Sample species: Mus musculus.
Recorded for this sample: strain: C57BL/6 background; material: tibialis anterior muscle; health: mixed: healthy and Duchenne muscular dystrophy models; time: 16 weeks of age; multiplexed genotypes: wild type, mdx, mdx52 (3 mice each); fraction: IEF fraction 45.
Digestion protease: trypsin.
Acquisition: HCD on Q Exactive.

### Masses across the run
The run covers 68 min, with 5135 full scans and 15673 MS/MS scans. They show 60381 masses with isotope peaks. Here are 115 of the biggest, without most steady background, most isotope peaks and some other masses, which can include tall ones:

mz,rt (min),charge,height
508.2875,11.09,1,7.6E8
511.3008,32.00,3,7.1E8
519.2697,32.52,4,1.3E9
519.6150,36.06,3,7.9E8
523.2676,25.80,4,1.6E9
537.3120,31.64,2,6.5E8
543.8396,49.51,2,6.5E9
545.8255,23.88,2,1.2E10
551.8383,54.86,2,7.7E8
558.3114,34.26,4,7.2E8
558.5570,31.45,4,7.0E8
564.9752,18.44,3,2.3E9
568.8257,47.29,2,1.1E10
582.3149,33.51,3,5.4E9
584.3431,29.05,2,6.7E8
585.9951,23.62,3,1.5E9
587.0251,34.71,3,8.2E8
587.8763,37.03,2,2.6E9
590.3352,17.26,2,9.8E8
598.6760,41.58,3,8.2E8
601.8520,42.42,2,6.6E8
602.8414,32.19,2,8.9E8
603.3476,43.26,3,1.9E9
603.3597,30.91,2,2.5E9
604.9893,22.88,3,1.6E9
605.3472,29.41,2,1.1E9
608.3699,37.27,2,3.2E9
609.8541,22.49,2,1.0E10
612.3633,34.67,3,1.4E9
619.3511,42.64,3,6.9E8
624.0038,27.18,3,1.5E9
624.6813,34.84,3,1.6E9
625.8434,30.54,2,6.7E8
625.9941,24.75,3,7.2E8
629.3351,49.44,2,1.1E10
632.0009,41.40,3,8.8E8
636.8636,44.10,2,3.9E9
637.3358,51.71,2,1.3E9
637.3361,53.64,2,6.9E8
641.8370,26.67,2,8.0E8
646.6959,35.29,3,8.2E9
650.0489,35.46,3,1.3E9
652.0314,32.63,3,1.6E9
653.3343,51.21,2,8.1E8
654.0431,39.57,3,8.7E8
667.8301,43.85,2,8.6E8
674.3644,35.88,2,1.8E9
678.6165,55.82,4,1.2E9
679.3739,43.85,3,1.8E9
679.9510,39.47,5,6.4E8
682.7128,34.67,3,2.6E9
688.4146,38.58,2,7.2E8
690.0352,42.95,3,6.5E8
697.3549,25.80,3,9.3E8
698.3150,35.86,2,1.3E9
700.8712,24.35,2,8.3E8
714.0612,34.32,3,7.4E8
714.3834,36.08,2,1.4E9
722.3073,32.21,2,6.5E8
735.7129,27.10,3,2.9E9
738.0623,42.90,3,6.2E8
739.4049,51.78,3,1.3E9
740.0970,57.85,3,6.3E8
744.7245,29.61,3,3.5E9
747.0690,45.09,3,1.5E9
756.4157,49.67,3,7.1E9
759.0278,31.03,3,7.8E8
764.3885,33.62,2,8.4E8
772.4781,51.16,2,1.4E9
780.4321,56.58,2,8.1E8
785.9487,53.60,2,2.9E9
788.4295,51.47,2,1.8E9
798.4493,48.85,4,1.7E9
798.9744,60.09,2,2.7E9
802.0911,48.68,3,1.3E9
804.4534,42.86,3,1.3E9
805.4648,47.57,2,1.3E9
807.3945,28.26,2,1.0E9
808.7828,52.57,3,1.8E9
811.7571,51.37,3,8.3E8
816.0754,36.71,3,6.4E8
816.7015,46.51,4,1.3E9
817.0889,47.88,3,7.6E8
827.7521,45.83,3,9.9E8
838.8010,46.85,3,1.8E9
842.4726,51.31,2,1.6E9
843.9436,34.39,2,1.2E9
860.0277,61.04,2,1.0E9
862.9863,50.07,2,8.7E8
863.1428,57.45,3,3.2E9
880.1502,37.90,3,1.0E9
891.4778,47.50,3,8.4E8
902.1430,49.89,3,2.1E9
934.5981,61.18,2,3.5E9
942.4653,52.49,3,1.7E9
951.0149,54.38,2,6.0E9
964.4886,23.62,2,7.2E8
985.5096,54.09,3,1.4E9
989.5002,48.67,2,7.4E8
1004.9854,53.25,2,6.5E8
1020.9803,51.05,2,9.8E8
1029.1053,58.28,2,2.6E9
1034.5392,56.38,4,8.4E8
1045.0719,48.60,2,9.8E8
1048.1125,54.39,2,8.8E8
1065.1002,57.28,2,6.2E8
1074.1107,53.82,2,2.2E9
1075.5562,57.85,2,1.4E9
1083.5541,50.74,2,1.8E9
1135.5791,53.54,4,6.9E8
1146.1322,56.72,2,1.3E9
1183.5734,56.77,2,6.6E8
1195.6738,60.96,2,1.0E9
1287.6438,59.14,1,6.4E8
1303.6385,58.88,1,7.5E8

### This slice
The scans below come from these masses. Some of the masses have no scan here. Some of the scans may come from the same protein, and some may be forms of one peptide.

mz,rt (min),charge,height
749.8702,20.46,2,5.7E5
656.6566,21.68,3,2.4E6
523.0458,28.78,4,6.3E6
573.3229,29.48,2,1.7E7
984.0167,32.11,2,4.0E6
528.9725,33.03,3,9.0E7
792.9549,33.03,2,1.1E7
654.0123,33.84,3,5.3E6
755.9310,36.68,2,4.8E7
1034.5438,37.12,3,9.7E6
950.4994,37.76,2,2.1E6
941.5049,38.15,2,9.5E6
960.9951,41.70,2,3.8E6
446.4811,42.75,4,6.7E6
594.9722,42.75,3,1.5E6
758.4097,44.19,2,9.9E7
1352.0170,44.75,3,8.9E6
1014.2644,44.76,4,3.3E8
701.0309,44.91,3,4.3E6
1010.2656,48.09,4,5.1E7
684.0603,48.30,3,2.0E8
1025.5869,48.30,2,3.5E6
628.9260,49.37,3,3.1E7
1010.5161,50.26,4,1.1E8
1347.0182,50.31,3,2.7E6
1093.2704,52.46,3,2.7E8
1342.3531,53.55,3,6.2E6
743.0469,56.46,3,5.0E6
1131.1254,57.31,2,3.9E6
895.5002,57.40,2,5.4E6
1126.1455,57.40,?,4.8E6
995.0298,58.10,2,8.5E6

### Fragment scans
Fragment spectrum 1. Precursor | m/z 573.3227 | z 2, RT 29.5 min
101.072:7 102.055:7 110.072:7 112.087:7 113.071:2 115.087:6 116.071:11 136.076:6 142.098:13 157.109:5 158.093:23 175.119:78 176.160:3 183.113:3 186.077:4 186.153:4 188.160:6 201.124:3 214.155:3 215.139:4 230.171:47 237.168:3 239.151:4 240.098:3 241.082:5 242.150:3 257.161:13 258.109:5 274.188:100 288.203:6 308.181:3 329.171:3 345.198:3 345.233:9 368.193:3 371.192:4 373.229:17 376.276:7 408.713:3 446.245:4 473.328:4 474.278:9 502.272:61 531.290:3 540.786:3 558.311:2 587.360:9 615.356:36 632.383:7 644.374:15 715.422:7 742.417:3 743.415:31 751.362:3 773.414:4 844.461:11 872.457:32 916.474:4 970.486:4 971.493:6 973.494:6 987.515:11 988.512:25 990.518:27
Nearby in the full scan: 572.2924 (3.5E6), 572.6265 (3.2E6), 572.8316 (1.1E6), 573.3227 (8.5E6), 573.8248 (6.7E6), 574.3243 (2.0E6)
Matched peaks: y1 +R = 175.119 | y2 +V = 274.188 | y4 +QE = 531.290 | y5 +I = 644.374 | y6 +E = 773.414 | b1 +(tmt)-E(me) = 373.229 | b2 +E = 502.272 | b3 +I = 615.356 | b4 +Q = 743.415 | b5 +E = 872.457 | y1-H2O = 157.109 | y1-NH3 = 158.093 | y2-NH3 = 257.161 | a1 = 345.233 | a2 = 474.278 | a3 = 587.360 | a4 = 715.422 | a5 = 844.461 | internal-IQ-CO = 214.155 | internal-QE-H2O = 240.098 | internal-IQ = 242.150 | internal-QE = 258.109 | internal-EIQ = 371.192 | imm(Q) = 101.072 | imm(E) = 102.055 | imm(R-NH3) = 112.087 | tag ion = 230.171
Top candidate: (tmt)-E(me)EIQEVR - high, 90%

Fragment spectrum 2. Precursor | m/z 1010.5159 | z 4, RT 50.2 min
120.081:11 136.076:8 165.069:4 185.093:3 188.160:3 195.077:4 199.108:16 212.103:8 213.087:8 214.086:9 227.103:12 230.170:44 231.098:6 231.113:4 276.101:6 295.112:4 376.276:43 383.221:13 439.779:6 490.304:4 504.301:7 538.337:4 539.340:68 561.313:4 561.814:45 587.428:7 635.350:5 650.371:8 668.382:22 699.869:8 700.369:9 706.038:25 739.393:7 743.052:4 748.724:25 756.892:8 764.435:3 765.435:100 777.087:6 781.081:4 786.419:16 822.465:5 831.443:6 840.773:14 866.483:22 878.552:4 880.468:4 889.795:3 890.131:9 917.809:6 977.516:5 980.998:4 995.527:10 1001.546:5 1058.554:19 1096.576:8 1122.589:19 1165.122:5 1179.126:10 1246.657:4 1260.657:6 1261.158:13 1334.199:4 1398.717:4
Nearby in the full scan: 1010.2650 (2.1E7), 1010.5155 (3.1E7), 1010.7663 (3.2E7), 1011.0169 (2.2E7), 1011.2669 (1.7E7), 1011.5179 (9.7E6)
Matched peaks: y1 +K(tmt) = 376.276 | y2 +Y = 539.340 | y3 +E = 668.382 | y4 +P = 765.435 | y4++ = 383.221 | y5 +T = 866.483 | y6 +E = 995.527 | y7 +T = 1096.576 | b1 +(tmt)-K(tmt) = 587.428 | b3 +YQ = 878.552 | b3++ = 439.779 | b4++ +E = 504.301 | b5++ +D = 561.814 | b6++ +F = 635.350 | b7++ +E = 699.869 | b8++ +N = 756.892 | b11++ +MK(tmt)D = 1058.554 | b11+++ = 706.038 | b12++ +Q = 1122.589 | b12+++ = 748.724 | b13++ +I = 1179.126 | b13+++ = 786.419 | b14++ +Y = 1260.657 | b14+++ = 840.773 | b15++ +F = 1334.199 | b15+++ = 889.795 | y3-H2O = 650.371 | y6-H2O = 977.516 | internal-TP = 199.108 | internal-TE-H2O = 213.087 | internal-PE = 227.103 | internal-TE = 231.098 | internal-M(ox)Q = 276.101 | internal-FM(ox) = 295.112 | imm(F) = 120.081 | imm(Y) = 136.076 | tag ion = 230.170 | b7++ M+1 = 700.369 | b15+++ M+1 = 890.131 | b14++ M+1 = 1261.158
Top candidate: (tmt)-K(tmt)YQEDFENMK(tmt)DQIYFM(ox)QTETPEYK(tmt) as its M+1 isotope - very high, 99%

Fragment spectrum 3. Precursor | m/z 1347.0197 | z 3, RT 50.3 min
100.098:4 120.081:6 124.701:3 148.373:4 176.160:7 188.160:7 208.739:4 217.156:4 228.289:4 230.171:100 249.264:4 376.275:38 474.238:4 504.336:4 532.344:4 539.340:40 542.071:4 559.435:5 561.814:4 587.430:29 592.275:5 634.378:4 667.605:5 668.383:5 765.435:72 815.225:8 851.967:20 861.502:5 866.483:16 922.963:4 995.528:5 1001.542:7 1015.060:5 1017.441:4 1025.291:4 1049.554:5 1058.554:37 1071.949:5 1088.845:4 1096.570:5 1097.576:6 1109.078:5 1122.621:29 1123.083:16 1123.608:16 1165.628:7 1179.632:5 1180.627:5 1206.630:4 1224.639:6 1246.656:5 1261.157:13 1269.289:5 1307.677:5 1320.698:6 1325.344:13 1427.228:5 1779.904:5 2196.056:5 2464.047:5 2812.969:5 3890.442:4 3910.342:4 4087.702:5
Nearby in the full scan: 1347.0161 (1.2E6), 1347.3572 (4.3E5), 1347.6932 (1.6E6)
Matched peaks: y1 +K(tmt) = 376.275 | y2 +Y = 539.340 | y3 +E = 668.383 | y4 +P = 765.435 | y5 +T = 866.483 | y6 +E = 995.528 | y7 +T = 1096.570 | y8 +Q = 1224.639 | b1 +(tmt)-K(tmt) = 587.430 | b5 = 1122.621 | b5++ = 561.814 | b11++ = 1058.554 | b12++ +Q(deam) = 1123.083 | b13++ +I = 1179.632 | b14++ +Y = 1261.157 | y8-H2O = 1206.630 | y9-CH4SO = 1307.677 | b11-H2O++ = 1049.554 | a1 = 559.435 | imm(F) = 120.081 | tag ion = 230.171 | y7 M+1 = 1097.576
Top candidate: (tmt)-K(tmt)YQEDFENMK(tmt)DQ(deam)IYFM(ox)QTETPEYK(tmt) - low, 60%; (tmt)-K(tmt)YQEDFEN(deam)MK(tmt)DQIYFM(ox)QTETPEYK(tmt) - very low, 20%; (tmt)-K(tmt)YQEDFENMK(tmt)DQIYFM(ox)QTETPEYK(tmt) as its M+1 isotope - very low, 5%
Deamidation and a 13C precursor both add about 1 Da.

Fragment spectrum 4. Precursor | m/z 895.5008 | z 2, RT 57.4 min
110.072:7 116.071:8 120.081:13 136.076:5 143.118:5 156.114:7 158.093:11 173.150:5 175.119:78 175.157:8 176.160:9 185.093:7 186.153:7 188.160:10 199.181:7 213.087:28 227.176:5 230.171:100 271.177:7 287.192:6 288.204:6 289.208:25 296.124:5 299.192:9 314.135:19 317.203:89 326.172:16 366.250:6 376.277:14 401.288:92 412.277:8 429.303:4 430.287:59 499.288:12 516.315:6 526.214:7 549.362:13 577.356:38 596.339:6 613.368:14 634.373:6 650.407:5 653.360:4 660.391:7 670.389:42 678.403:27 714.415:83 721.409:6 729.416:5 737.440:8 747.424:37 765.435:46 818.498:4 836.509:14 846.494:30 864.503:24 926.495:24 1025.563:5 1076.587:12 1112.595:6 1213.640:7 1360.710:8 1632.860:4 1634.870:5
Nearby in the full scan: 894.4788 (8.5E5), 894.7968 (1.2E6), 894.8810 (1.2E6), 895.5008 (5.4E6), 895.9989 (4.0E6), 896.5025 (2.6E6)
Matched peaks: y1 +R = 175.119 | y2 +L = 288.204 | y3 +L = 401.288 | y4 +D = 516.315 | y5 +P = 613.368 | y6 +T = 714.415 | y8 +PD = 926.495 | y9 +V = 1025.563 | y10 +S = 1112.595 | y11 +T = 1213.640 | y12 +F = 1360.710 | b1 +(tmt)-S = 317.203 | b2 +I = 430.287 | b3 +F = 577.356 | b4 +T = 678.403 | b5 +S = 765.435 | b6 +V = 864.503 | b8 +PD = 1076.587 | y1-NH3 = 158.093 | y2-NH3 = 271.177 | y4-NH3 = 499.288 | y5-NH3 = 596.339 | b2-H2O = 412.277 | b4-H2O = 660.391 | b5-H2O = 747.424 | b6-H2O = 846.494 | a1 = 289.208 | a3 = 549.362 | a4 = 650.407 | a5 = 737.440 | a6 = 836.509 | internal-PD-CO = 185.093 | internal-LL-CO = 199.181 | internal-PD = 213.087 | internal-LL = 227.176 | internal-PDT-H2O = 296.124 | internal-PDT = 314.135 | internal-PDL = 326.172 | internal-PDTPD = 526.214 | imm(F) = 120.081 | tag ion = 230.171
Top candidate: (tmt)-SIFTSVPDTPDLLR - very high, 99%

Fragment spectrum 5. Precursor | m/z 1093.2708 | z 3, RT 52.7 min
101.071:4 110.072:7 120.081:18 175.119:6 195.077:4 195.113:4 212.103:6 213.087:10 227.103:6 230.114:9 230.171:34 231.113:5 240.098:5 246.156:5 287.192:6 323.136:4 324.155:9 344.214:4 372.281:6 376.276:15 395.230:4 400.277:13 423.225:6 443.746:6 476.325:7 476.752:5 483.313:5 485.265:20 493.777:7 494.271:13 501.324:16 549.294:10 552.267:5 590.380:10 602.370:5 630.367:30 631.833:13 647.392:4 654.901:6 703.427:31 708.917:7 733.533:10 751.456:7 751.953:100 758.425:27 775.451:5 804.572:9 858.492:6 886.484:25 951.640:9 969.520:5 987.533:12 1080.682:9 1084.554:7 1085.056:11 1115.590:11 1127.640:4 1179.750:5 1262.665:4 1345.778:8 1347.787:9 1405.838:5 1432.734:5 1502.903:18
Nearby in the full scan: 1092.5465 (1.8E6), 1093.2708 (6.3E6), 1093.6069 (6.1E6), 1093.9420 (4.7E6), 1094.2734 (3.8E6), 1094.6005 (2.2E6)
Matched peaks: y1 +K(tmt) = 376.276 | y2 +K(tmt) = 733.533 | y3 +A = 804.572 | y4 +F = 951.640 | y4++ = 476.325 | y5 +E = 1080.682 | y6 +V = 1179.750 | y6++ = 590.380 | y7++ +E = 654.901 | y8 +P = 1405.838 | y8++ = 703.427 | y9 +P = 1502.903 | y9++ = 751.953 | b1 +(tmt)-G = 287.192 | b2 +L = 400.277 | b3 +T = 501.324 | b4 +E = 630.367 | b5 +Q = 758.425 | b6 +Q = 886.484 | b7 +T = 987.533 | b8 +Q = 1115.590 | b9 +F = 1262.665 | b3-H2O = 483.313 | b7-H2O = 969.520 | b11-H2O = 1432.734 | a2 = 372.281 | a4 = 602.370 | a6 = 858.492 | internal-PP = 195.113 | internal-QT-H2O = 212.103 | internal-PD = 213.087 | internal-PE = 227.103 | internal-QT = 230.114 | internal-PPE = 324.155 | internal-LPDP = 423.225 | internal-PPEVE = 552.267 | imm(Q) = 101.071 | imm(F) = 120.081 | tag ion = 230.171
Top candidate: (tmt)-GLTEQQTQFTSLPDPPEVEFAK(tmt)K(tmt) - very high, 99%

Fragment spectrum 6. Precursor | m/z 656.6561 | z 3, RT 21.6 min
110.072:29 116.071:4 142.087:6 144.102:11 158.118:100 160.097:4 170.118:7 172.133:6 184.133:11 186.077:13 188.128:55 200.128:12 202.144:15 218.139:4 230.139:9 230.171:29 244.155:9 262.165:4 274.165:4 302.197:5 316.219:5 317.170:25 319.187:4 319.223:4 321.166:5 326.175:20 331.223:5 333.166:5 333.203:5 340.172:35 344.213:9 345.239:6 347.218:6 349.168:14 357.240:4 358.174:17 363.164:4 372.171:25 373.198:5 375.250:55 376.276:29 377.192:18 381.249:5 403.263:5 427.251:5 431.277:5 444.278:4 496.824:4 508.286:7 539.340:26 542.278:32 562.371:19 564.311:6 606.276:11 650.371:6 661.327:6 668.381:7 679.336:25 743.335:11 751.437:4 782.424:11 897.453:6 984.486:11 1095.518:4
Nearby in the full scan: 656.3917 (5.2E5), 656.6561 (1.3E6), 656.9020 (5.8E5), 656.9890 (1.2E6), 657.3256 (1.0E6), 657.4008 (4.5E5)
Matched peaks: y1 +K(tmt) = 376.276 | y2 +Y = 539.340 | y3 +E = 668.381 | y4 +N = 782.424 | y5 +D = 897.453 | b1 +(tmt)-N = 344.213 | b3 +M(ox)N(deam) = 606.276 | b4 +H = 743.335 | b4++ = 372.171 | b6 +IQ = 984.486 | y3-H2O = 650.371 | y7-NH3 = 1095.518 | b2-CH4SO = 427.251 | b3-CH4SO = 542.278 | b4-CH4SO = 679.336 | b4-H2O++ = 363.164 | a1 = 316.219 | imm(H) = 110.072 | tag ion = 230.171
Top candidate: (tmt)-NM(ox)N(deam)HIQSDNEYK(tmt) - high, 95%

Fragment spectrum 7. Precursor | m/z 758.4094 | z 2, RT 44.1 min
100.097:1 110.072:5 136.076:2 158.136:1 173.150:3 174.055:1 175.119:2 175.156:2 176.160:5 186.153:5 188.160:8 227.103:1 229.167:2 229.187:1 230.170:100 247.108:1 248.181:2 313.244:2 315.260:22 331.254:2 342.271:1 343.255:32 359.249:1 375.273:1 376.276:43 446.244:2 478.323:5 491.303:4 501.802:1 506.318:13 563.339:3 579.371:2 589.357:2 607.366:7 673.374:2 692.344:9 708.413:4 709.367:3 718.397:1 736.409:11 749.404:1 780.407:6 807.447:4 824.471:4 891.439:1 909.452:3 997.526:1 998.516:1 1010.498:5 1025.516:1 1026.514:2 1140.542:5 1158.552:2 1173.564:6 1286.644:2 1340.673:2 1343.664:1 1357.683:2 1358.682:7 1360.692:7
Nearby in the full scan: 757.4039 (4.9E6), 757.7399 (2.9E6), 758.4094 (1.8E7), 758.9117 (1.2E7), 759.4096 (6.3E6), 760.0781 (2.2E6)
Matched peaks: y1 +K(tmt) = 376.276 | y2 +D = 491.303 | y3 +W(diox) = 709.367 | y4 +A = 780.407 | y5 +E = 909.452 | y6 +T = 1010.498 | y7 +Y = 1173.564 | b1 +(tmt)-L = 343.255 | b2 +Y = 506.318 | b3 +T = 607.366 | b4 +E = 736.409 | b5 +A = 807.447 | b6 +W(diox) = 1025.516 | b7 +D = 1140.542 | y1-NH3 = 359.249 | y3-NH3 = 692.344 | y5-H2O = 891.439 | b3-H2O = 589.357 | b4-H2O = 718.397 | a1 = 315.260 | a2 = 478.323 | a3 = 579.371 | a4 = 708.413 | a6 = 997.526 | p-H2O++ = 749.404 | imm(Y) = 136.076 | tag ion = 230.170
Top candidate: (tmt)-LYTEAW(diox)DK(tmt) - high, 90%

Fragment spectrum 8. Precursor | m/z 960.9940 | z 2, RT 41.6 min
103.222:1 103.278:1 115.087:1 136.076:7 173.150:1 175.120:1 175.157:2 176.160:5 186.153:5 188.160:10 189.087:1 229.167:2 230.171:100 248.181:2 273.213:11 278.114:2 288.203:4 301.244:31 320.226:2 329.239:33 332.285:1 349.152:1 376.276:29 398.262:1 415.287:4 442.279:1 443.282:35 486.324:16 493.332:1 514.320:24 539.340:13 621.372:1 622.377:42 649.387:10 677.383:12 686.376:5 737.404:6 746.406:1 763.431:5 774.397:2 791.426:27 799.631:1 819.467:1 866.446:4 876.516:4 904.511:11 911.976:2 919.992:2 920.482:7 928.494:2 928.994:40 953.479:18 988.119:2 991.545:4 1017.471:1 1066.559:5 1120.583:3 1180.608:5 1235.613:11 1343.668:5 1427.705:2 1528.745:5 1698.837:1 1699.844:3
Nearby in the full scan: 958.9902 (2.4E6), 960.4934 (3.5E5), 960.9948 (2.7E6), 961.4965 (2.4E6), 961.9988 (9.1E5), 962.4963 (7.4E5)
Matched peaks: y1 +K(tmt) = 376.276 | y2 +Y = 539.340 | y3 +M(ox) = 686.376 | y6 +SEN(deam) = 1017.471 | b1 +(tmt)-V = 329.239 | b2 +N = 443.282 | b3 +A = 514.320 | b4 +Y = 677.383 | b5 +N = 791.426 | b6 +I = 904.511 | b7 +S = 991.545 | b8 +E = 1120.583 | b9 +N(deam) = 1235.613 | y3-CH4SO = 622.377 | y4-CH4SO = 737.404 | y5-CH4SO = 866.446 | y6-CH4SO = 953.479 | y7-CH4SO = 1066.559 | y8-CH4SO = 1180.608 | y9-CH4SO = 1343.668 | y11-CH4SO = 1528.745 | b5-NH3 = 774.397 | a1 = 301.244 | a2 = 415.287 | a3 = 486.324 | a4 = 649.387 | a5 = 763.431 | a6 = 876.516 | p-CH4SO++ = 928.994 | internal-YN = 278.114 | internal-NAY = 349.152 | imm(Y) = 136.076 | tag ion = 230.171
Top candidate: (tmt)-VNAYNISEN(deam)M(ox)YK(tmt) - high, 90%

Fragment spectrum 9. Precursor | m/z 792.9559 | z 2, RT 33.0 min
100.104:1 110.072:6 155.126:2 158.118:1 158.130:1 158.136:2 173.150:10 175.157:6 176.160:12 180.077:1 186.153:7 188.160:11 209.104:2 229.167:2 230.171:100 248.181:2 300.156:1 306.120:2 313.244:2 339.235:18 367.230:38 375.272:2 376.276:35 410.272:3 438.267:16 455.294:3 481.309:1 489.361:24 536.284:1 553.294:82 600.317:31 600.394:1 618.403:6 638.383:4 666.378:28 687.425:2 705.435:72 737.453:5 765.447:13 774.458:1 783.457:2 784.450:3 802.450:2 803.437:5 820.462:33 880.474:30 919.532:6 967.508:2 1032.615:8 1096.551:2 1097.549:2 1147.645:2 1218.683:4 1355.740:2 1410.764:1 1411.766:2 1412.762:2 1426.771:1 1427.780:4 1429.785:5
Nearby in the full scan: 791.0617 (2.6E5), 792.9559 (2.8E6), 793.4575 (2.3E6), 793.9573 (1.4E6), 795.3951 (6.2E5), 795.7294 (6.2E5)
Matched peaks: y1 +K(tmt) = 376.276 | y2 +L = 489.361 | y3 +E = 618.403 | y4 +S = 705.435 | y5 +N(deam) = 820.462 | y6 +V = 919.532 | y7 +L = 1032.615 | y8 +D = 1147.645 | y9 +A = 1218.683 | b1 +(tmt)-H = 367.230 | b2 +A = 438.267 | b3 +D = 553.294 | b4 +L = 666.378 | b5 +V = 765.447 | b6 +N(deam) = 880.474 | b7 +S = 967.508 | b8 +E = 1096.551 | y3-H2O = 600.394 | y4-H2O = 687.425 | y5-H2O = 802.450 | y5-NH3 = 803.437 | a1 = 339.235 | a2 = 410.272 | a4 = 638.383 | a5 = 737.453 | internal-ADL = 300.156 | imm(H) = 110.072 | tag ion = 230.171 | b8 M+1 = 1097.549
Top candidate: (tmt)-HADLVN(deam)SELK(tmt) - very high, 99%

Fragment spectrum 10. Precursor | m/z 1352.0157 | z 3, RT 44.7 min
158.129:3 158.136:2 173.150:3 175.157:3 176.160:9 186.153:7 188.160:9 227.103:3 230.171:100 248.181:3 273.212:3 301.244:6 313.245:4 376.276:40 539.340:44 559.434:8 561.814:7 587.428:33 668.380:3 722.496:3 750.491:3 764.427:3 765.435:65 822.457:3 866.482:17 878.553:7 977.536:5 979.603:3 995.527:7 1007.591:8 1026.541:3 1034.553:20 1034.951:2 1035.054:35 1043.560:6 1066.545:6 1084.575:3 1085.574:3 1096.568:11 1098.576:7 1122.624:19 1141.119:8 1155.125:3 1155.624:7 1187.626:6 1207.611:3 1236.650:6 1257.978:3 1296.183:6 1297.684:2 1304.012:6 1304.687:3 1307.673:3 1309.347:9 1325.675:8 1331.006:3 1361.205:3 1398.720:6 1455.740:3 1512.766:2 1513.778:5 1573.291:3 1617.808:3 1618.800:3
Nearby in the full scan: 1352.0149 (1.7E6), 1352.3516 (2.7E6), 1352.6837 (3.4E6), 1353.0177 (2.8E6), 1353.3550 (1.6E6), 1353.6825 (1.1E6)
Matched peaks: y1 +K(tmt) = 376.276 | y2 +Y = 539.340 | y3 +E = 668.380 | y4 +P = 765.435 | y5 +T = 866.482 | y6 +E = 995.527 | y7 +T = 1096.568 | b1 +(tmt)-K(tmt) = 587.428 | b2 +Y = 750.491 | b3 +Q = 878.553 | b4 +E = 1007.591 | b5 +D = 1122.624 | b5++ = 561.814 | b7 +FE = 1398.720 | b8 +N = 1512.766 | b11++ +M(ox)K(tmt)D = 1066.545 | y8-NH3 = 1207.611 | y9-CH4SO = 1307.673 | y11-CH4SO = 1617.808 | a1 = 559.434 | a2 = 722.496 | a4 = 979.603 | internal-PE = 227.103 | tag ion = 230.171 | y11-CH4SO M+1 = 1618.800
Top candidate: (tmt)-K(tmt)YQEDFENM(ox)K(tmt)DQIYFM(ox)QTETPEYK(tmt) - very high, 99%

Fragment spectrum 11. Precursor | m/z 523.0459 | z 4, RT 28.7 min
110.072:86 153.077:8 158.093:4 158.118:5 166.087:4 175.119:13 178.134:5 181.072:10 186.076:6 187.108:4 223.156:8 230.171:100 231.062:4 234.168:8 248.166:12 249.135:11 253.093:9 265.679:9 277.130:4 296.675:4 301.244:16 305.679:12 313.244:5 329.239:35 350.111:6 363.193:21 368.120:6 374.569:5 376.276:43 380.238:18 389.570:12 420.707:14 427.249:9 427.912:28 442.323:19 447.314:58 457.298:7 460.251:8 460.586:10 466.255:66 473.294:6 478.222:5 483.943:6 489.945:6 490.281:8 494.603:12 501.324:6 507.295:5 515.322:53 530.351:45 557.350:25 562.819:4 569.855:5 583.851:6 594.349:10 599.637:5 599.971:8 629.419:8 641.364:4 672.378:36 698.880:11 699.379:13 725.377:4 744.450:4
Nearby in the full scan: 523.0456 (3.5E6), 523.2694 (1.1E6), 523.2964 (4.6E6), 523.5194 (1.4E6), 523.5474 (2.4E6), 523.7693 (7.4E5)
Matched peaks: y1 +K(tmt) = 376.276 | y2 +A = 447.314 | y3 +M(ox) = 594.349 | b1 +(tmt)-V = 329.239 | b2 +I = 442.323 | b3 +N(deam) = 557.350 | b4 +D = 672.378 | b5++ +K(tmt) = 515.322 | b6++ +H = 583.851 | b6+++ = 389.570 | b7++ +D = 641.364 | b7+++ = 427.912 | b8++ +D = 698.880 | b8+++ = 466.255 | y3-CH4SO = 530.351 | y4-CH4SO = 629.419 | y5-CH4SO = 744.450 | a1 = 301.244 | internal-N(deam)D = 231.062 | internal-HD = 253.093 | internal-HDD = 368.120 | internal-DK(tmt) = 473.294 | internal-N(deam)DK(tmt)H = 725.377 | imm(H) = 110.072 | tag ion = 230.171 | b8++ M+1 = 699.379
Top candidate: (tmt)-VIN(deam)DK(tmt)HDDVM(ox)AK(tmt) - very high, 99%

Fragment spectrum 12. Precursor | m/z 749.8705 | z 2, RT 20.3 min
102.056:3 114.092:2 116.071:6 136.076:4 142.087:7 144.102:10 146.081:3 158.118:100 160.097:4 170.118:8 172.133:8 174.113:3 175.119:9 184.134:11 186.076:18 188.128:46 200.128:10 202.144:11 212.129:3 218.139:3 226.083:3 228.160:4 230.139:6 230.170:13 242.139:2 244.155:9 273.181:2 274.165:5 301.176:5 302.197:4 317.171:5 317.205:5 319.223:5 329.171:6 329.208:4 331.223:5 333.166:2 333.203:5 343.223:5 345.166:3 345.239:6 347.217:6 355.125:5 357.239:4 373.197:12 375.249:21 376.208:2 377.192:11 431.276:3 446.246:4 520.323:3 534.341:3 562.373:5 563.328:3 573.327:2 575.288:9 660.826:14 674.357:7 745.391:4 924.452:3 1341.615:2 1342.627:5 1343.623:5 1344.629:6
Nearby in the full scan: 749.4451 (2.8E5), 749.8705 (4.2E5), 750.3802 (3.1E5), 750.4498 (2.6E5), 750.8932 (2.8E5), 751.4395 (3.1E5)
Matched peaks: y1 +R = 175.119 | y8 = 924.452 | b1 +(tmt)-S = 317.205 | b2 +Q(deam) = 446.246 | b3 +E = 575.288 | b4 +V = 674.357 | b5 +A = 745.391 | imm(E) = 102.056 | imm(Y) = 136.076 | tag ion = 230.170
Top candidate: (tmt)-SQ(deam)EVATNSNYR - moderate, 65%

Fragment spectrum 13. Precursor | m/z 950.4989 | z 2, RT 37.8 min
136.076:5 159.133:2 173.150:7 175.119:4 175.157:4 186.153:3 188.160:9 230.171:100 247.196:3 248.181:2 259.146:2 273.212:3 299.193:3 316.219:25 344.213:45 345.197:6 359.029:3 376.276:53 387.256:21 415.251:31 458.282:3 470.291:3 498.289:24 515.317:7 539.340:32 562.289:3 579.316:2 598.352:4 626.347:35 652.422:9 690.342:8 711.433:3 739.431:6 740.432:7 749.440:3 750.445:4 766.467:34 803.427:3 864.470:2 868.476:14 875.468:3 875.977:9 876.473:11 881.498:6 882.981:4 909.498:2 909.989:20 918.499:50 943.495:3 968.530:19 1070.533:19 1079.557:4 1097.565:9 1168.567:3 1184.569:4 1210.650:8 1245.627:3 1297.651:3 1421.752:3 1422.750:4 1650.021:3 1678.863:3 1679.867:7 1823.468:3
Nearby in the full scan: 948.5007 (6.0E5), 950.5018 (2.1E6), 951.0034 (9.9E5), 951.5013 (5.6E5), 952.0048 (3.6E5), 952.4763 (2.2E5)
Matched peaks: y1 +K(tmt) = 376.276 | y2 +Y = 539.340 | y3 +L = 652.422 | y4 +N = 766.467 | y5 +D = 881.498 | y6 +S = 968.530 | y7 +Q(deam) = 1097.565 | y8 +I = 1210.650 | b1 +(tmt)-N = 344.213 | b2 +A = 415.251 | b3 +M(ox) = 562.289 | b4 +Q = 690.342 | b5 +I = 803.427 | y4-NH3 = 749.440 | y5-NH3 = 864.470 | y7-H2O = 1079.557 | y10-CH4SO = 1421.752 | b3-CH4SO = 498.289 | b4-CH4SO = 626.347 | b5-CH4SO = 739.431 | b6-CH4SO = 868.476 | b8-CH4SO = 1070.533 | b9-CH4SO = 1184.569 | a1 = 316.219 | a2 = 387.256 | p-CH4SO++ = 918.499 | imm(Y) = 136.076 | tag ion = 230.171 | y10-CH4SO M+1 = 1422.750
Top candidate: (tmt)-NAM(ox)QIQ(deam)SDNLYK(tmt) - high, 90%

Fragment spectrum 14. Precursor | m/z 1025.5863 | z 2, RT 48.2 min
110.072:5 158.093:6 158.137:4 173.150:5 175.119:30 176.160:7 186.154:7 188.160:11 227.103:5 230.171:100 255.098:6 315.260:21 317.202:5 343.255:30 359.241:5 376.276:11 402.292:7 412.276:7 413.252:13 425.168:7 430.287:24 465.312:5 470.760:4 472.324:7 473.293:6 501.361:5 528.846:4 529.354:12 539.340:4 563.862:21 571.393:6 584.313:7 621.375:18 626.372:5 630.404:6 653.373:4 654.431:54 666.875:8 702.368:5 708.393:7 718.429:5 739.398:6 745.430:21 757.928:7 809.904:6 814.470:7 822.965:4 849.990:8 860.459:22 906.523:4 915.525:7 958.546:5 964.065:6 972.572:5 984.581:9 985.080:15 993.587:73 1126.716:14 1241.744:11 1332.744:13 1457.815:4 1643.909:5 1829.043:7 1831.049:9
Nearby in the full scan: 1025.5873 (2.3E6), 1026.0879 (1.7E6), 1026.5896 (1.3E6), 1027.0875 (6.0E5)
Matched peaks: y1 +R = 175.119 | y3 +AL = 359.241 | y4 +L = 472.324 | y5 +V = 571.393 | y6 +M(ox) = 718.429 | y9++ +DK(tmt)D = 653.373 | b1 +(tmt)-L = 343.255 | b2 +S = 430.287 | b3 +V = 529.354 | b4 +T = 630.404 | b5 +D = 745.430 | b6 +D = 860.459 | b8 +K(tmt)D = 1332.744 | b8++ = 666.875 | y1-NH3 = 158.093 | y6-CH4SO = 654.431 | y8-CH4SO = 1126.716 | y9-CH4SO = 1241.744 | y9-CH4SO++ = 621.375 | y10-NH3++ = 702.368 | y11-CH4SO = 1457.815 | y13-CH4SO = 1643.909 | b2-H2O = 412.276 | a1 = 315.260 | a2 = 402.292 | a3 = 501.361 | p-CH4SO++ = 993.587 | tag ion = 230.171
Top candidate: (tmt)-LSVTDDK(tmt)DM(ox)VLALR - very high, 99%

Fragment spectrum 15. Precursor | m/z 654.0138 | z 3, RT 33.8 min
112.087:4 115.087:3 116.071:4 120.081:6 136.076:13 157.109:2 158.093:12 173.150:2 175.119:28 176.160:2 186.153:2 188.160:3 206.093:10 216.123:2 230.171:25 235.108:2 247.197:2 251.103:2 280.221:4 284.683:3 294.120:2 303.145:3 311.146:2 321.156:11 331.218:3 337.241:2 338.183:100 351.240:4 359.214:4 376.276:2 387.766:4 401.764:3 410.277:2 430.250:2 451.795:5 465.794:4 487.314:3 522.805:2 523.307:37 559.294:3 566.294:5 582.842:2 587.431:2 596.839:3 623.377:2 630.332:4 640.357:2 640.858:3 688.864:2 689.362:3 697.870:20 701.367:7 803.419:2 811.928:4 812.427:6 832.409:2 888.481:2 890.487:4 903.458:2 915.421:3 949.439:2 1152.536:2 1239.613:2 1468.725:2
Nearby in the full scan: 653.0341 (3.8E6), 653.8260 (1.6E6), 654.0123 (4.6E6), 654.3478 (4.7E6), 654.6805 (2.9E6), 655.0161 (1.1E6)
Matched peaks: y1 +R = 175.119 | y2 +Y = 338.183 | y4 +IN(deam) = 566.294 | y7 +FSD = 915.421 | b1 +(tmt)-K(tmt) = 587.431 | b2++ +N = 351.240 | b3++ +T = 401.764 | b4++ +Q = 465.794 | b5++ +D = 523.307 | b6++ +F = 596.839 | b7++ +S = 640.357 | b8++ +D = 697.870 | b10++ +IN(deam) = 811.928 | y1-H2O = 157.109 | y1-NH3 = 158.093 | y2-NH3 = 321.156 | b8-H2O++ = 688.864 | b8-NH3++ = 689.362 | b10-NH3++ = 803.419 | internal-FS = 235.108 | imm(R-NH3) = 112.087 | imm(F) = 120.081 | imm(Y) = 136.076 | tag ion = 230.171 | b7++ M+1 = 640.858 | b10++ M+1 = 812.427
Top candidate: (tmt)-K(tmt)NTQDFSDIN(deam)YR - very high, 99%

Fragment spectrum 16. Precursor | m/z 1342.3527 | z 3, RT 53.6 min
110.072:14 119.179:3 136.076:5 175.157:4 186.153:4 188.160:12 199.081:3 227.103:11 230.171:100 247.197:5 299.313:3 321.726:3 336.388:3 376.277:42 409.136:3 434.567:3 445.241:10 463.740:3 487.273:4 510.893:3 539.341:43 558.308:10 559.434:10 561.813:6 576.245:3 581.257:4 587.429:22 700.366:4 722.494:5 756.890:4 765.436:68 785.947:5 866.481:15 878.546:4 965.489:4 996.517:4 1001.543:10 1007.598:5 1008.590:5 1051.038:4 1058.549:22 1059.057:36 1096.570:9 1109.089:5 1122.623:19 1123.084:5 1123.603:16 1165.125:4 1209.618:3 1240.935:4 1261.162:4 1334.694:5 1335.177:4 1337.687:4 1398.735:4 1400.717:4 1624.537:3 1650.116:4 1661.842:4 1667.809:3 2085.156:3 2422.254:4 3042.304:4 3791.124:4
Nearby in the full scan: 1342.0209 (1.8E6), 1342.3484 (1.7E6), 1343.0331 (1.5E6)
Matched peaks: y1 +K(tmt) = 376.277 | y2 +Y = 539.341 | y4 +PE = 765.436 | y5 +T = 866.481 | y7 +TE = 1096.570 | b1 +(tmt)-K(tmt) = 587.429 | b3 +YQ = 878.546 | b4 +E = 1007.598 | b5 +D = 1122.623 | b5++ = 561.813 | b7 +FE = 1398.735 | b10++ +N(deam)MK(tmt) = 1001.543 | b11++ +D = 1059.057 | b12++ +Q = 1123.084 | b14++ +IY = 1261.162 | b15++ +F = 1334.694 | y9-H2O = 1337.687 | a1 = 559.434 | a2 = 722.494 | internal-PE = 227.103 | imm(Y) = 136.076 | tag ion = 230.171
Top candidate: (tmt)-K(tmt)YQEDFEN(deam)MK(tmt)DQIYFMQTETPEYK(tmt) as its M+2 isotope - low, 45%; (tmt)-K(tmt)YQEDFENMK(tmt)DQ(deam)IYFMQTETPEYK(tmt) as its M+2 isotope - low, 40%

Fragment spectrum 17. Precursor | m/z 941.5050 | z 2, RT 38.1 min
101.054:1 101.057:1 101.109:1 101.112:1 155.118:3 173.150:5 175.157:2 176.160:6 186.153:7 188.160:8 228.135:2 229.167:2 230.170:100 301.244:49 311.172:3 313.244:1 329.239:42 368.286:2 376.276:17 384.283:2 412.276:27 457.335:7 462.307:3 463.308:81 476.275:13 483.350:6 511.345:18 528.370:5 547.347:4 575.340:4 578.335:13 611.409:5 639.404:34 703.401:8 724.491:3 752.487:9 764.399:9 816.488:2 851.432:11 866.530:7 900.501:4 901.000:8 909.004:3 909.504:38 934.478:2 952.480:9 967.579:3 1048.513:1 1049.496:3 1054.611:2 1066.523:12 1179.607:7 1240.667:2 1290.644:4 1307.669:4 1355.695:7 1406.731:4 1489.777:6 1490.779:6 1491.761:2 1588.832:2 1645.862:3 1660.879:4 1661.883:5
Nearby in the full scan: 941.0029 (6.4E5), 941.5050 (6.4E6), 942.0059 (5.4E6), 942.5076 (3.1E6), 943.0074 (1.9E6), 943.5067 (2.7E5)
Matched peaks: y1 +K(tmt) = 376.276 | y2 +S = 463.308 | y3 +D = 578.335 | y5 +GE = 764.399 | y6 +S = 851.432 | y7 +T = 952.480 | y8 +N = 1066.523 | y9 +I = 1179.607 | y10 +Q = 1307.669 | y11 +V = 1406.731 | b1 +(tmt)-V = 329.239 | b2 +M(ox) = 476.275 | b3 +V = 575.340 | b4 +Q = 703.401 | b5 +I = 816.488 | y8-H2O = 1048.513 | y8-NH3 = 1049.496 | y10-NH3 = 1290.644 | y12-CH4SO = 1489.777 | b2-CH4SO = 412.276 | b3-CH4SO = 511.345 | b4-CH4SO = 639.404 | b5-CH4SO = 752.487 | b6-CH4SO = 866.530 | b7-CH4SO = 967.579 | b8-CH4SO = 1054.611 | b10-CH4SO = 1240.667 | b11-CH4SO = 1355.695 | a1 = 301.244 | a3 = 547.347 | p-CH4SO++ = 909.504 | internal-VQ = 228.135 | tag ion = 230.170 | y12-CH4SO M+1 = 1490.779
Top candidate: (tmt)-VM(ox)VQINTSGEDSK(tmt) - very high, 99%

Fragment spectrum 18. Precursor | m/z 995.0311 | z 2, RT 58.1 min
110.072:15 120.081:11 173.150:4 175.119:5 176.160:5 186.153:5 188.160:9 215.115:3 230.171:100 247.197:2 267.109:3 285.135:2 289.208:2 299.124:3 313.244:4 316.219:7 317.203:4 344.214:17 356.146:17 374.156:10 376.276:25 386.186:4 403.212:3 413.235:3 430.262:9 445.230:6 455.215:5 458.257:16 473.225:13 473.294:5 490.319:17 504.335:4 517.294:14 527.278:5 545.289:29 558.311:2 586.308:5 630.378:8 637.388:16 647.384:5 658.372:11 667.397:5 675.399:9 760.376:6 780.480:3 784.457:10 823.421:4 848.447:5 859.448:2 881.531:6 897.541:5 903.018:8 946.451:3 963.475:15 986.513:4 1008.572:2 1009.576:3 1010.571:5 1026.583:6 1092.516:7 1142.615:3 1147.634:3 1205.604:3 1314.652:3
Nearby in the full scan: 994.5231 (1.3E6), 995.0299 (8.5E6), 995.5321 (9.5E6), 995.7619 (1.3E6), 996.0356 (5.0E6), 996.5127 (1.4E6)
Matched peaks: y1 +K(tmt) = 376.276 | y2 +N = 490.319 | y3 +F = 637.388 | y4 +F = 784.457 | y5 +L = 897.541 | y6 +E = 1026.583 | y11++ = 823.421 | b1 +(tmt)-N = 344.214 | b2 +N = 458.257 | b3 +S = 545.289 | b4 +I = 658.372 | b5 +W(kyn) = 848.447 | b6 +D = 963.475 | b7 +E = 1092.516 | b8 +L = 1205.604 | y2-NH3 = 473.294 | y6-H2O = 1008.572 | y8-NH3 = 1314.652 | b3-H2O = 527.278 | b6-NH3 = 946.451 | a1 = 316.219 | a2 = 430.262 | a3 = 517.294 | a4 = 630.378 | p-NH3++ = 986.513 | imm(F) = 120.081 | tag ion = 230.171 | y6-H2O M+1 = 1009.576
Top candidate: (tmt)-NNSIW(kyn)DELFFNK(tmt) - high, 90%

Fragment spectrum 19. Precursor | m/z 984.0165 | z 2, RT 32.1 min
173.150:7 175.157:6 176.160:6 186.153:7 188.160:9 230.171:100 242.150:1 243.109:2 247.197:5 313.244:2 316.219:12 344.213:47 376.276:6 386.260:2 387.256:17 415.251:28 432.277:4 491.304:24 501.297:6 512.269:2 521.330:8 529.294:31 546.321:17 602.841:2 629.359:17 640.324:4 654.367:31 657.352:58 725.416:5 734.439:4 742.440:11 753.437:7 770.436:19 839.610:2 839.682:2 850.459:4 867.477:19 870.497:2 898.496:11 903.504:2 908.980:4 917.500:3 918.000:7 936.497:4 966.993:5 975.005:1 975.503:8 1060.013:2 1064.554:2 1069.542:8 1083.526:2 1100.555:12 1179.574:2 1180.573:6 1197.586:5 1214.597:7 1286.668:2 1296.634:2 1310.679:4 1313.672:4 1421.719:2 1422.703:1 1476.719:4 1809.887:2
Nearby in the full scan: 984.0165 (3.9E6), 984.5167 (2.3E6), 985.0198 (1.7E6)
Matched peaks: y2 +K(tmt)D = 491.304 | y3 +Y = 654.367 | y4 +V = 753.437 | y5 +N = 867.477 | y7 +SD = 1069.542 | y8 +Q = 1197.586 | y9 +I = 1310.679 | b1 +(tmt)-N = 344.213 | b2 +A = 415.251 | b3 +N = 529.294 | b4 +Q = 657.352 | b5 +I = 770.436 | b6 +Q = 898.496 | b8 +SD = 1100.555 | b9 +N = 1214.597 | b10 +V = 1313.672 | b11 +Y = 1476.719 | b12++ +K(tmt) = 917.500 | y5-NH3 = 850.459 | y8-NH3 = 1180.573 | y10-NH3 = 1421.719 | b3-NH3 = 512.269 | b4-NH3 = 640.324 | b8-NH3 = 1083.526 | b10-NH3 = 1296.634 | b12-NH3++ = 908.980 | a1 = 316.219 | a2 = 387.256 | a3 = 501.297 | a4 = 629.359 | a5 = 742.440 | a6 = 870.497 | p-H2O++ = 975.005 | p-NH3++ = 975.503 | internal-QI = 242.150 | internal-NQ = 243.109 | internal-YK(tmt) = 521.330 | internal-NVYK(tmt) = 734.439 | tag ion = 230.171 | b12++ M+1 = 918.000
Top candidate: (tmt)-NANQIQSDNVYK(tmt)D - very high, 99%

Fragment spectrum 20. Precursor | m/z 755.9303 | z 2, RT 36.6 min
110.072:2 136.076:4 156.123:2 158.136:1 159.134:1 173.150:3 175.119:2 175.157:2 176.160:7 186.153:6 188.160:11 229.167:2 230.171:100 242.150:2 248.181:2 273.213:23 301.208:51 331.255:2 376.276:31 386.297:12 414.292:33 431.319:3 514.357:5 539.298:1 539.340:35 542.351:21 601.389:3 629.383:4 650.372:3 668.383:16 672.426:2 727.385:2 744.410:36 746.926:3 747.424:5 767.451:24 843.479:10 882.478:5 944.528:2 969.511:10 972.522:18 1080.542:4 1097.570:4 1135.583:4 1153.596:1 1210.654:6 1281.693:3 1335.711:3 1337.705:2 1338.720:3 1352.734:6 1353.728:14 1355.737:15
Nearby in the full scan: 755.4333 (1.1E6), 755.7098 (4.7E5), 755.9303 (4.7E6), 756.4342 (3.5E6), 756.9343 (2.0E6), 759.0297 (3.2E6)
Matched peaks: y1 +K(tmt) = 376.276 | y2 +Y = 539.340 | y3 +E = 668.383 | y4 +V = 767.451 | y5 +D = 882.478 | y6 +S = 969.511 | y7 +Q = 1097.570 | y8 +L = 1210.654 | b1 +(tmt)-A = 301.208 | b2 +L = 414.292 | b3 +Q = 542.351 | b4 +S = 629.383 | b5 +D = 744.410 | b6 +V = 843.479 | b7 +E = 972.522 | b8 +Y = 1135.583 | y3-H2O = 650.372 | y7-NH3 = 1080.542 | b5-NH3 = 727.385 | a1 = 273.213 | a2 = 386.297 | a3 = 514.357 | a4 = 601.389 | a7 = 944.528 | p-H2O++ = 746.926 | p-NH3++ = 747.424 | internal-LQ = 242.150 | imm(Y) = 136.076 | tag ion = 230.171
Top candidate: (tmt)-ALQSDVEYK(tmt) - very high, 99%

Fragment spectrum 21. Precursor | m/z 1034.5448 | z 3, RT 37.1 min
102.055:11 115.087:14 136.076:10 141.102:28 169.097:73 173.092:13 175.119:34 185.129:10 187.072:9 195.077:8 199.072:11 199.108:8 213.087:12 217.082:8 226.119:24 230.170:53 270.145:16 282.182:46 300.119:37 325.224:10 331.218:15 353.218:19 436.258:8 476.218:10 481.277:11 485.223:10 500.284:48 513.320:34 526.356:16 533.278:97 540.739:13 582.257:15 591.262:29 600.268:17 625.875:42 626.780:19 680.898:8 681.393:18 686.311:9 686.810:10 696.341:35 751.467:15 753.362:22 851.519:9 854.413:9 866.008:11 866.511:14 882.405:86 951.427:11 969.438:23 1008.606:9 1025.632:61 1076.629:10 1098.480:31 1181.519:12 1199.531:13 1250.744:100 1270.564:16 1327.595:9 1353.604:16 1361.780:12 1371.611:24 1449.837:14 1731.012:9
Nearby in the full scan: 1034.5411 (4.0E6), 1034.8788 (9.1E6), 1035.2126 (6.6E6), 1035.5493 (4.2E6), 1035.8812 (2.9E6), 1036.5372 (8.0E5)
Matched peaks: y1 +R = 175.119 | y4 +PVE = 500.284 | y7 +PAK(tmt) = 1025.632 | y7++ = 513.320 | y9 +PQ = 1250.744 | y9++ = 625.875 | y11 +AQ = 1449.837 | y14 +PAL = 1731.012 | y14++ = 866.008 | b1 +(tmt)-T = 331.218 | b3 +SD = 533.278 | b4 +Y = 696.341 | b5 +G = 753.362 | b6 +Q(deam) = 882.405 | b7 +S = 969.438 | b8 +E = 1098.480 | b9 +T = 1199.531 | b10 +A = 1270.564 | b11 +T = 1371.611 | y7-NH3 = 1008.606 | y10-NH3 = 1361.780 | y10-H2O++ = 680.898 | y10-NH3++ = 681.393 | b7-H2O = 951.427 | b9-H2O = 1181.519 | b11-H2O = 1353.604 | a6 = 854.413 | internal-PA-CO = 141.102 | internal-PA = 169.097 | internal-TA = 173.092 | internal-AL = 185.129 | internal-GQ(deam) = 187.072 | internal-Q(deam)S-H2O = 199.072 | internal-TP = 199.108 | internal-Q(deam)S = 217.082 | internal-QP = 226.119 | internal-ATP = 270.145 | internal-PAL = 282.182 | internal-PALA = 353.218 | internal-PALAQ = 481.277 | internal-PAK(tmt) = 526.356 | internal-PQPAK(tmt) = 751.467 | internal-PAK(tmt)PVE = 851.519 | imm(E) = 102.055 | imm(Y) = 136.076 | tag ion = 230.170 | y14++ M+1 = 866.511
Top candidate: (tmt)-TSDYGQ(deam)SETATPALAQPQPAK(tmt)PVER - very high, 99%

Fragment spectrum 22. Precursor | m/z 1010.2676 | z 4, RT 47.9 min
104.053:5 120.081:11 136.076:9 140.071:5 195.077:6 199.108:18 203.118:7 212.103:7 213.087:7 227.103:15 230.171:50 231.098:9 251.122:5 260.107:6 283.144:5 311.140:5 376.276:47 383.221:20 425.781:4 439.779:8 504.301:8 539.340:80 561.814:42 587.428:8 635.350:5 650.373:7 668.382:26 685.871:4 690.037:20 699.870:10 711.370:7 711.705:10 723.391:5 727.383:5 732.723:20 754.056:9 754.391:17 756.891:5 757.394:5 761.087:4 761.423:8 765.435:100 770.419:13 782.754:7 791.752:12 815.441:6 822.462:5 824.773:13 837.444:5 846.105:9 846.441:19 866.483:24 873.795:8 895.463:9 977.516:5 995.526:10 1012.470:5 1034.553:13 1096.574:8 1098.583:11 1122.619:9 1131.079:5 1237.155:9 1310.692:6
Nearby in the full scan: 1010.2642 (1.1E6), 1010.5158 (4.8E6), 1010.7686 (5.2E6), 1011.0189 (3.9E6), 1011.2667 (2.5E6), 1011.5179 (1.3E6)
Against scan 10, this peptide measures about 15.98 Da lighter. The peaks in common include scan 10's b5++, y1, y2, y3, y4, y5, y6 and y7.
Matched peaks: y1 +K(tmt) = 376.276 | y2 +Y = 539.340 | y3 +E = 668.382 | y4 +P = 765.435 | y4++ = 383.221 | y5 +T = 866.483 | y6 +E = 995.526 | y7 +T = 1096.574 | b1 +(tmt)-K(tmt) = 587.428 | b3++ +YQ = 439.779 | b4++ +E = 504.301 | b5 +D = 1122.619 | b5++ = 561.814 | b6++ +F = 635.350 | b7++ +E = 699.870 | b8++ +N = 756.891 | y3-H2O = 650.373 | y6-H2O = 977.516 | internal-TP = 199.108 | internal-TE-H2O = 213.087 | internal-PE = 227.103 | internal-TE = 231.098 | internal-YF-CO = 283.144 | internal-YF = 311.140 | imm(M) = 104.053 | imm(F) = 120.081 | imm(Y) = 136.076 | tag ion = 230.171 | b8++ M+1 = 757.394
Top candidate: (tmt)-K(tmt)YQEDFENMK(tmt)DQIYFM(ox)QTETPEYK(tmt) - low, 50%; (tmt)-K(tmt)YQEDFENM(ox)K(tmt)DQIYFMQTETPEYK(tmt) - low, 45%
The peaks do not settle the modification site.

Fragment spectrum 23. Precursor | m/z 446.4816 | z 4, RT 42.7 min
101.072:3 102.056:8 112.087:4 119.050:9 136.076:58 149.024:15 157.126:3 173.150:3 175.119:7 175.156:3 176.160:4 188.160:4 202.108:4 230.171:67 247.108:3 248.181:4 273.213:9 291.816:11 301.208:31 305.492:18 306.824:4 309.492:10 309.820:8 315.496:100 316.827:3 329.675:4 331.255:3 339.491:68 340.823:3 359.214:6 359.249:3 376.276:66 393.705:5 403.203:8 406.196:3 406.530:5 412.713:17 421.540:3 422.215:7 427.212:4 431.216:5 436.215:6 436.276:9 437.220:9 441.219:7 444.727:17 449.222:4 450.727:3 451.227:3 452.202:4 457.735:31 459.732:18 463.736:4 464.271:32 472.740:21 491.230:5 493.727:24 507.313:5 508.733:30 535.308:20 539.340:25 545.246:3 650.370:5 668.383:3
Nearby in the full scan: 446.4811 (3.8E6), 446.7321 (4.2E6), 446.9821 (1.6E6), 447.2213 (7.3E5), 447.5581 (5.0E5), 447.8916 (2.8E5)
Relative to scan 20, the neutral mass is about 272.05 Da heavier. The peaks in common include scan 20's b1, y1 and y2.
Matched peaks: y1 +K(tmt) = 376.276 | y2 +Y = 539.340 | y4++ +VE(ca) = 403.203 | b1 +(tmt)-A = 301.208 | b2 +Y = 464.271 | b3 +A = 535.308 | y1-NH3 = 359.249 | y5-NH3++ = 452.202 | a1 = 273.213 | a2 = 436.276 | a3 = 507.313 | imm(Q) = 101.072 | imm(Y) = 136.076 | tag ion = 230.171
Top candidate: (tmt)-AYALQSDVEYK(tmt) with a calcium ion in place of two protons (+37.947 Da); the site is not settled - high, 90%

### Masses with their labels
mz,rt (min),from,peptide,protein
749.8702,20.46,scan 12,(tmt)-SQ(deam)EVATNSNYR (uncertain),"Neb, if the peptide is right"
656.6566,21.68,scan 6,(tmt)-NM(ox)N(deam)HIQSDNEYK(tmt),Neb
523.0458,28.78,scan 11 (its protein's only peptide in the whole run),(tmt)-VIN(deam)DK(tmt)HDDVM(ox)AK(tmt),Psmd1 (rests on one peptide)
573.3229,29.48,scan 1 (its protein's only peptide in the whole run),(tmt)-E(me)EIQEVR,Pdha1 (or a close relative) (rests on one peptide)
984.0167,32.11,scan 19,(tmt)-NANQIQSDNVYK(tmt)D,Neb
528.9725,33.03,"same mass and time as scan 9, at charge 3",(tmt)-HADLVN(deam)SELK(tmt),Neb
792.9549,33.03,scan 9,(tmt)-HADLVN(deam)SELK(tmt),Neb
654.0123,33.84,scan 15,(tmt)-K(tmt)NTQDFSDIN(deam)YR,Neb
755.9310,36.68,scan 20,(tmt)-ALQSDVEYK(tmt),Neb
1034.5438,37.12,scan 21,(tmt)-TSDYGQ(deam)SETATPALAQPQPAK(tmt)PVER,Neb
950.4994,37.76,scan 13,(tmt)-NAM(ox)QIQ(deam)SDNLYK(tmt),Neb
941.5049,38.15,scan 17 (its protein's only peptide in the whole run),(tmt)-VM(ox)VQINTSGEDSK(tmt),Plpbp (rests on one peptide)
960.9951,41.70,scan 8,(tmt)-VNAYNISEN(deam)M(ox)YK(tmt),Neb
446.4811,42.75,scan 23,"(tmt)-AYALQSDVEYK(tmt) plus a calcium ion in place of two protons (+37.947 Da), site not determined",Neb
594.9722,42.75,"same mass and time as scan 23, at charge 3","(tmt)-AYALQSDVEYK(tmt) plus a calcium ion in place of two protons (+37.947 Da), site not determined",Neb
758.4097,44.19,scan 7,(tmt)-LYTEAW(diox)DK(tmt),Neb
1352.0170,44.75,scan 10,(tmt)-K(tmt)YQEDFENM(ox)K(tmt)DQIYFM(ox)QTETPEYK(tmt),Neb
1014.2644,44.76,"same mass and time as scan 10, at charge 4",(tmt)-K(tmt)YQEDFENM(ox)K(tmt)DQIYFM(ox)QTETPEYK(tmt),Neb
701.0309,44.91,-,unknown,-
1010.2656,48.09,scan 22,(tmt)-K(tmt)YQEDFENMK(tmt)DQIYFM(ox)QTETPEYK(tmt) (site uncertain),Neb
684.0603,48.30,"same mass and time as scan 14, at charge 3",(tmt)-LSVTDDK(tmt)DM(ox)VLALR,Neb
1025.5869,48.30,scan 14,(tmt)-LSVTDDK(tmt)DM(ox)VLALR,Neb
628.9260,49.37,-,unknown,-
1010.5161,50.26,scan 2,(tmt)-K(tmt)YQEDFENMK(tmt)DQIYFM(ox)QTETPEYK(tmt) as its M+1 isotope,Neb
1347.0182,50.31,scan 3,(tmt)-K(tmt)YQEDFENMK(tmt)DQ(deam)IYFM(ox)QTETPEYK(tmt) (uncertain),Neb
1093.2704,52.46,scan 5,(tmt)-GLTEQQTQFTSLPDPPEVEFAK(tmt)K(tmt),Neb
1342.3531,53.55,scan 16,(tmt)-K(tmt)YQEDFEN(deam)MK(tmt)DQIYFMQTETPEYK(tmt) as its M+2 isotope (uncertain),Neb
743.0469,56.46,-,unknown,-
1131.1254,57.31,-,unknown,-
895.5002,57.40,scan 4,(tmt)-SIFTSVPDTPDLLR,Neb
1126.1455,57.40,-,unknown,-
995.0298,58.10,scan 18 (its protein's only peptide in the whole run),(tmt)-NNSIW(kyn)DELFFNK(tmt),Acsl6 (rests on one peptide)

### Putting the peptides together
- Scans 2, 3, 4, 5, 6, 7, 8, 9, 10, 13, 14, 15, 16, 19, 20, 21, 22 and 23: 14 peptides of Nebulin (Neb, A0A571BF58). These scans cover residues 39-63, 240-262, 306-329, 934-944, 1037-1048, 1421-1433, 1665-1676, 2153-2164, 2960-2967, 5209-5218, 5894-5907, 6353-6366 and 7315-7326 of its 7523 residues. Scan 12 may belong here too.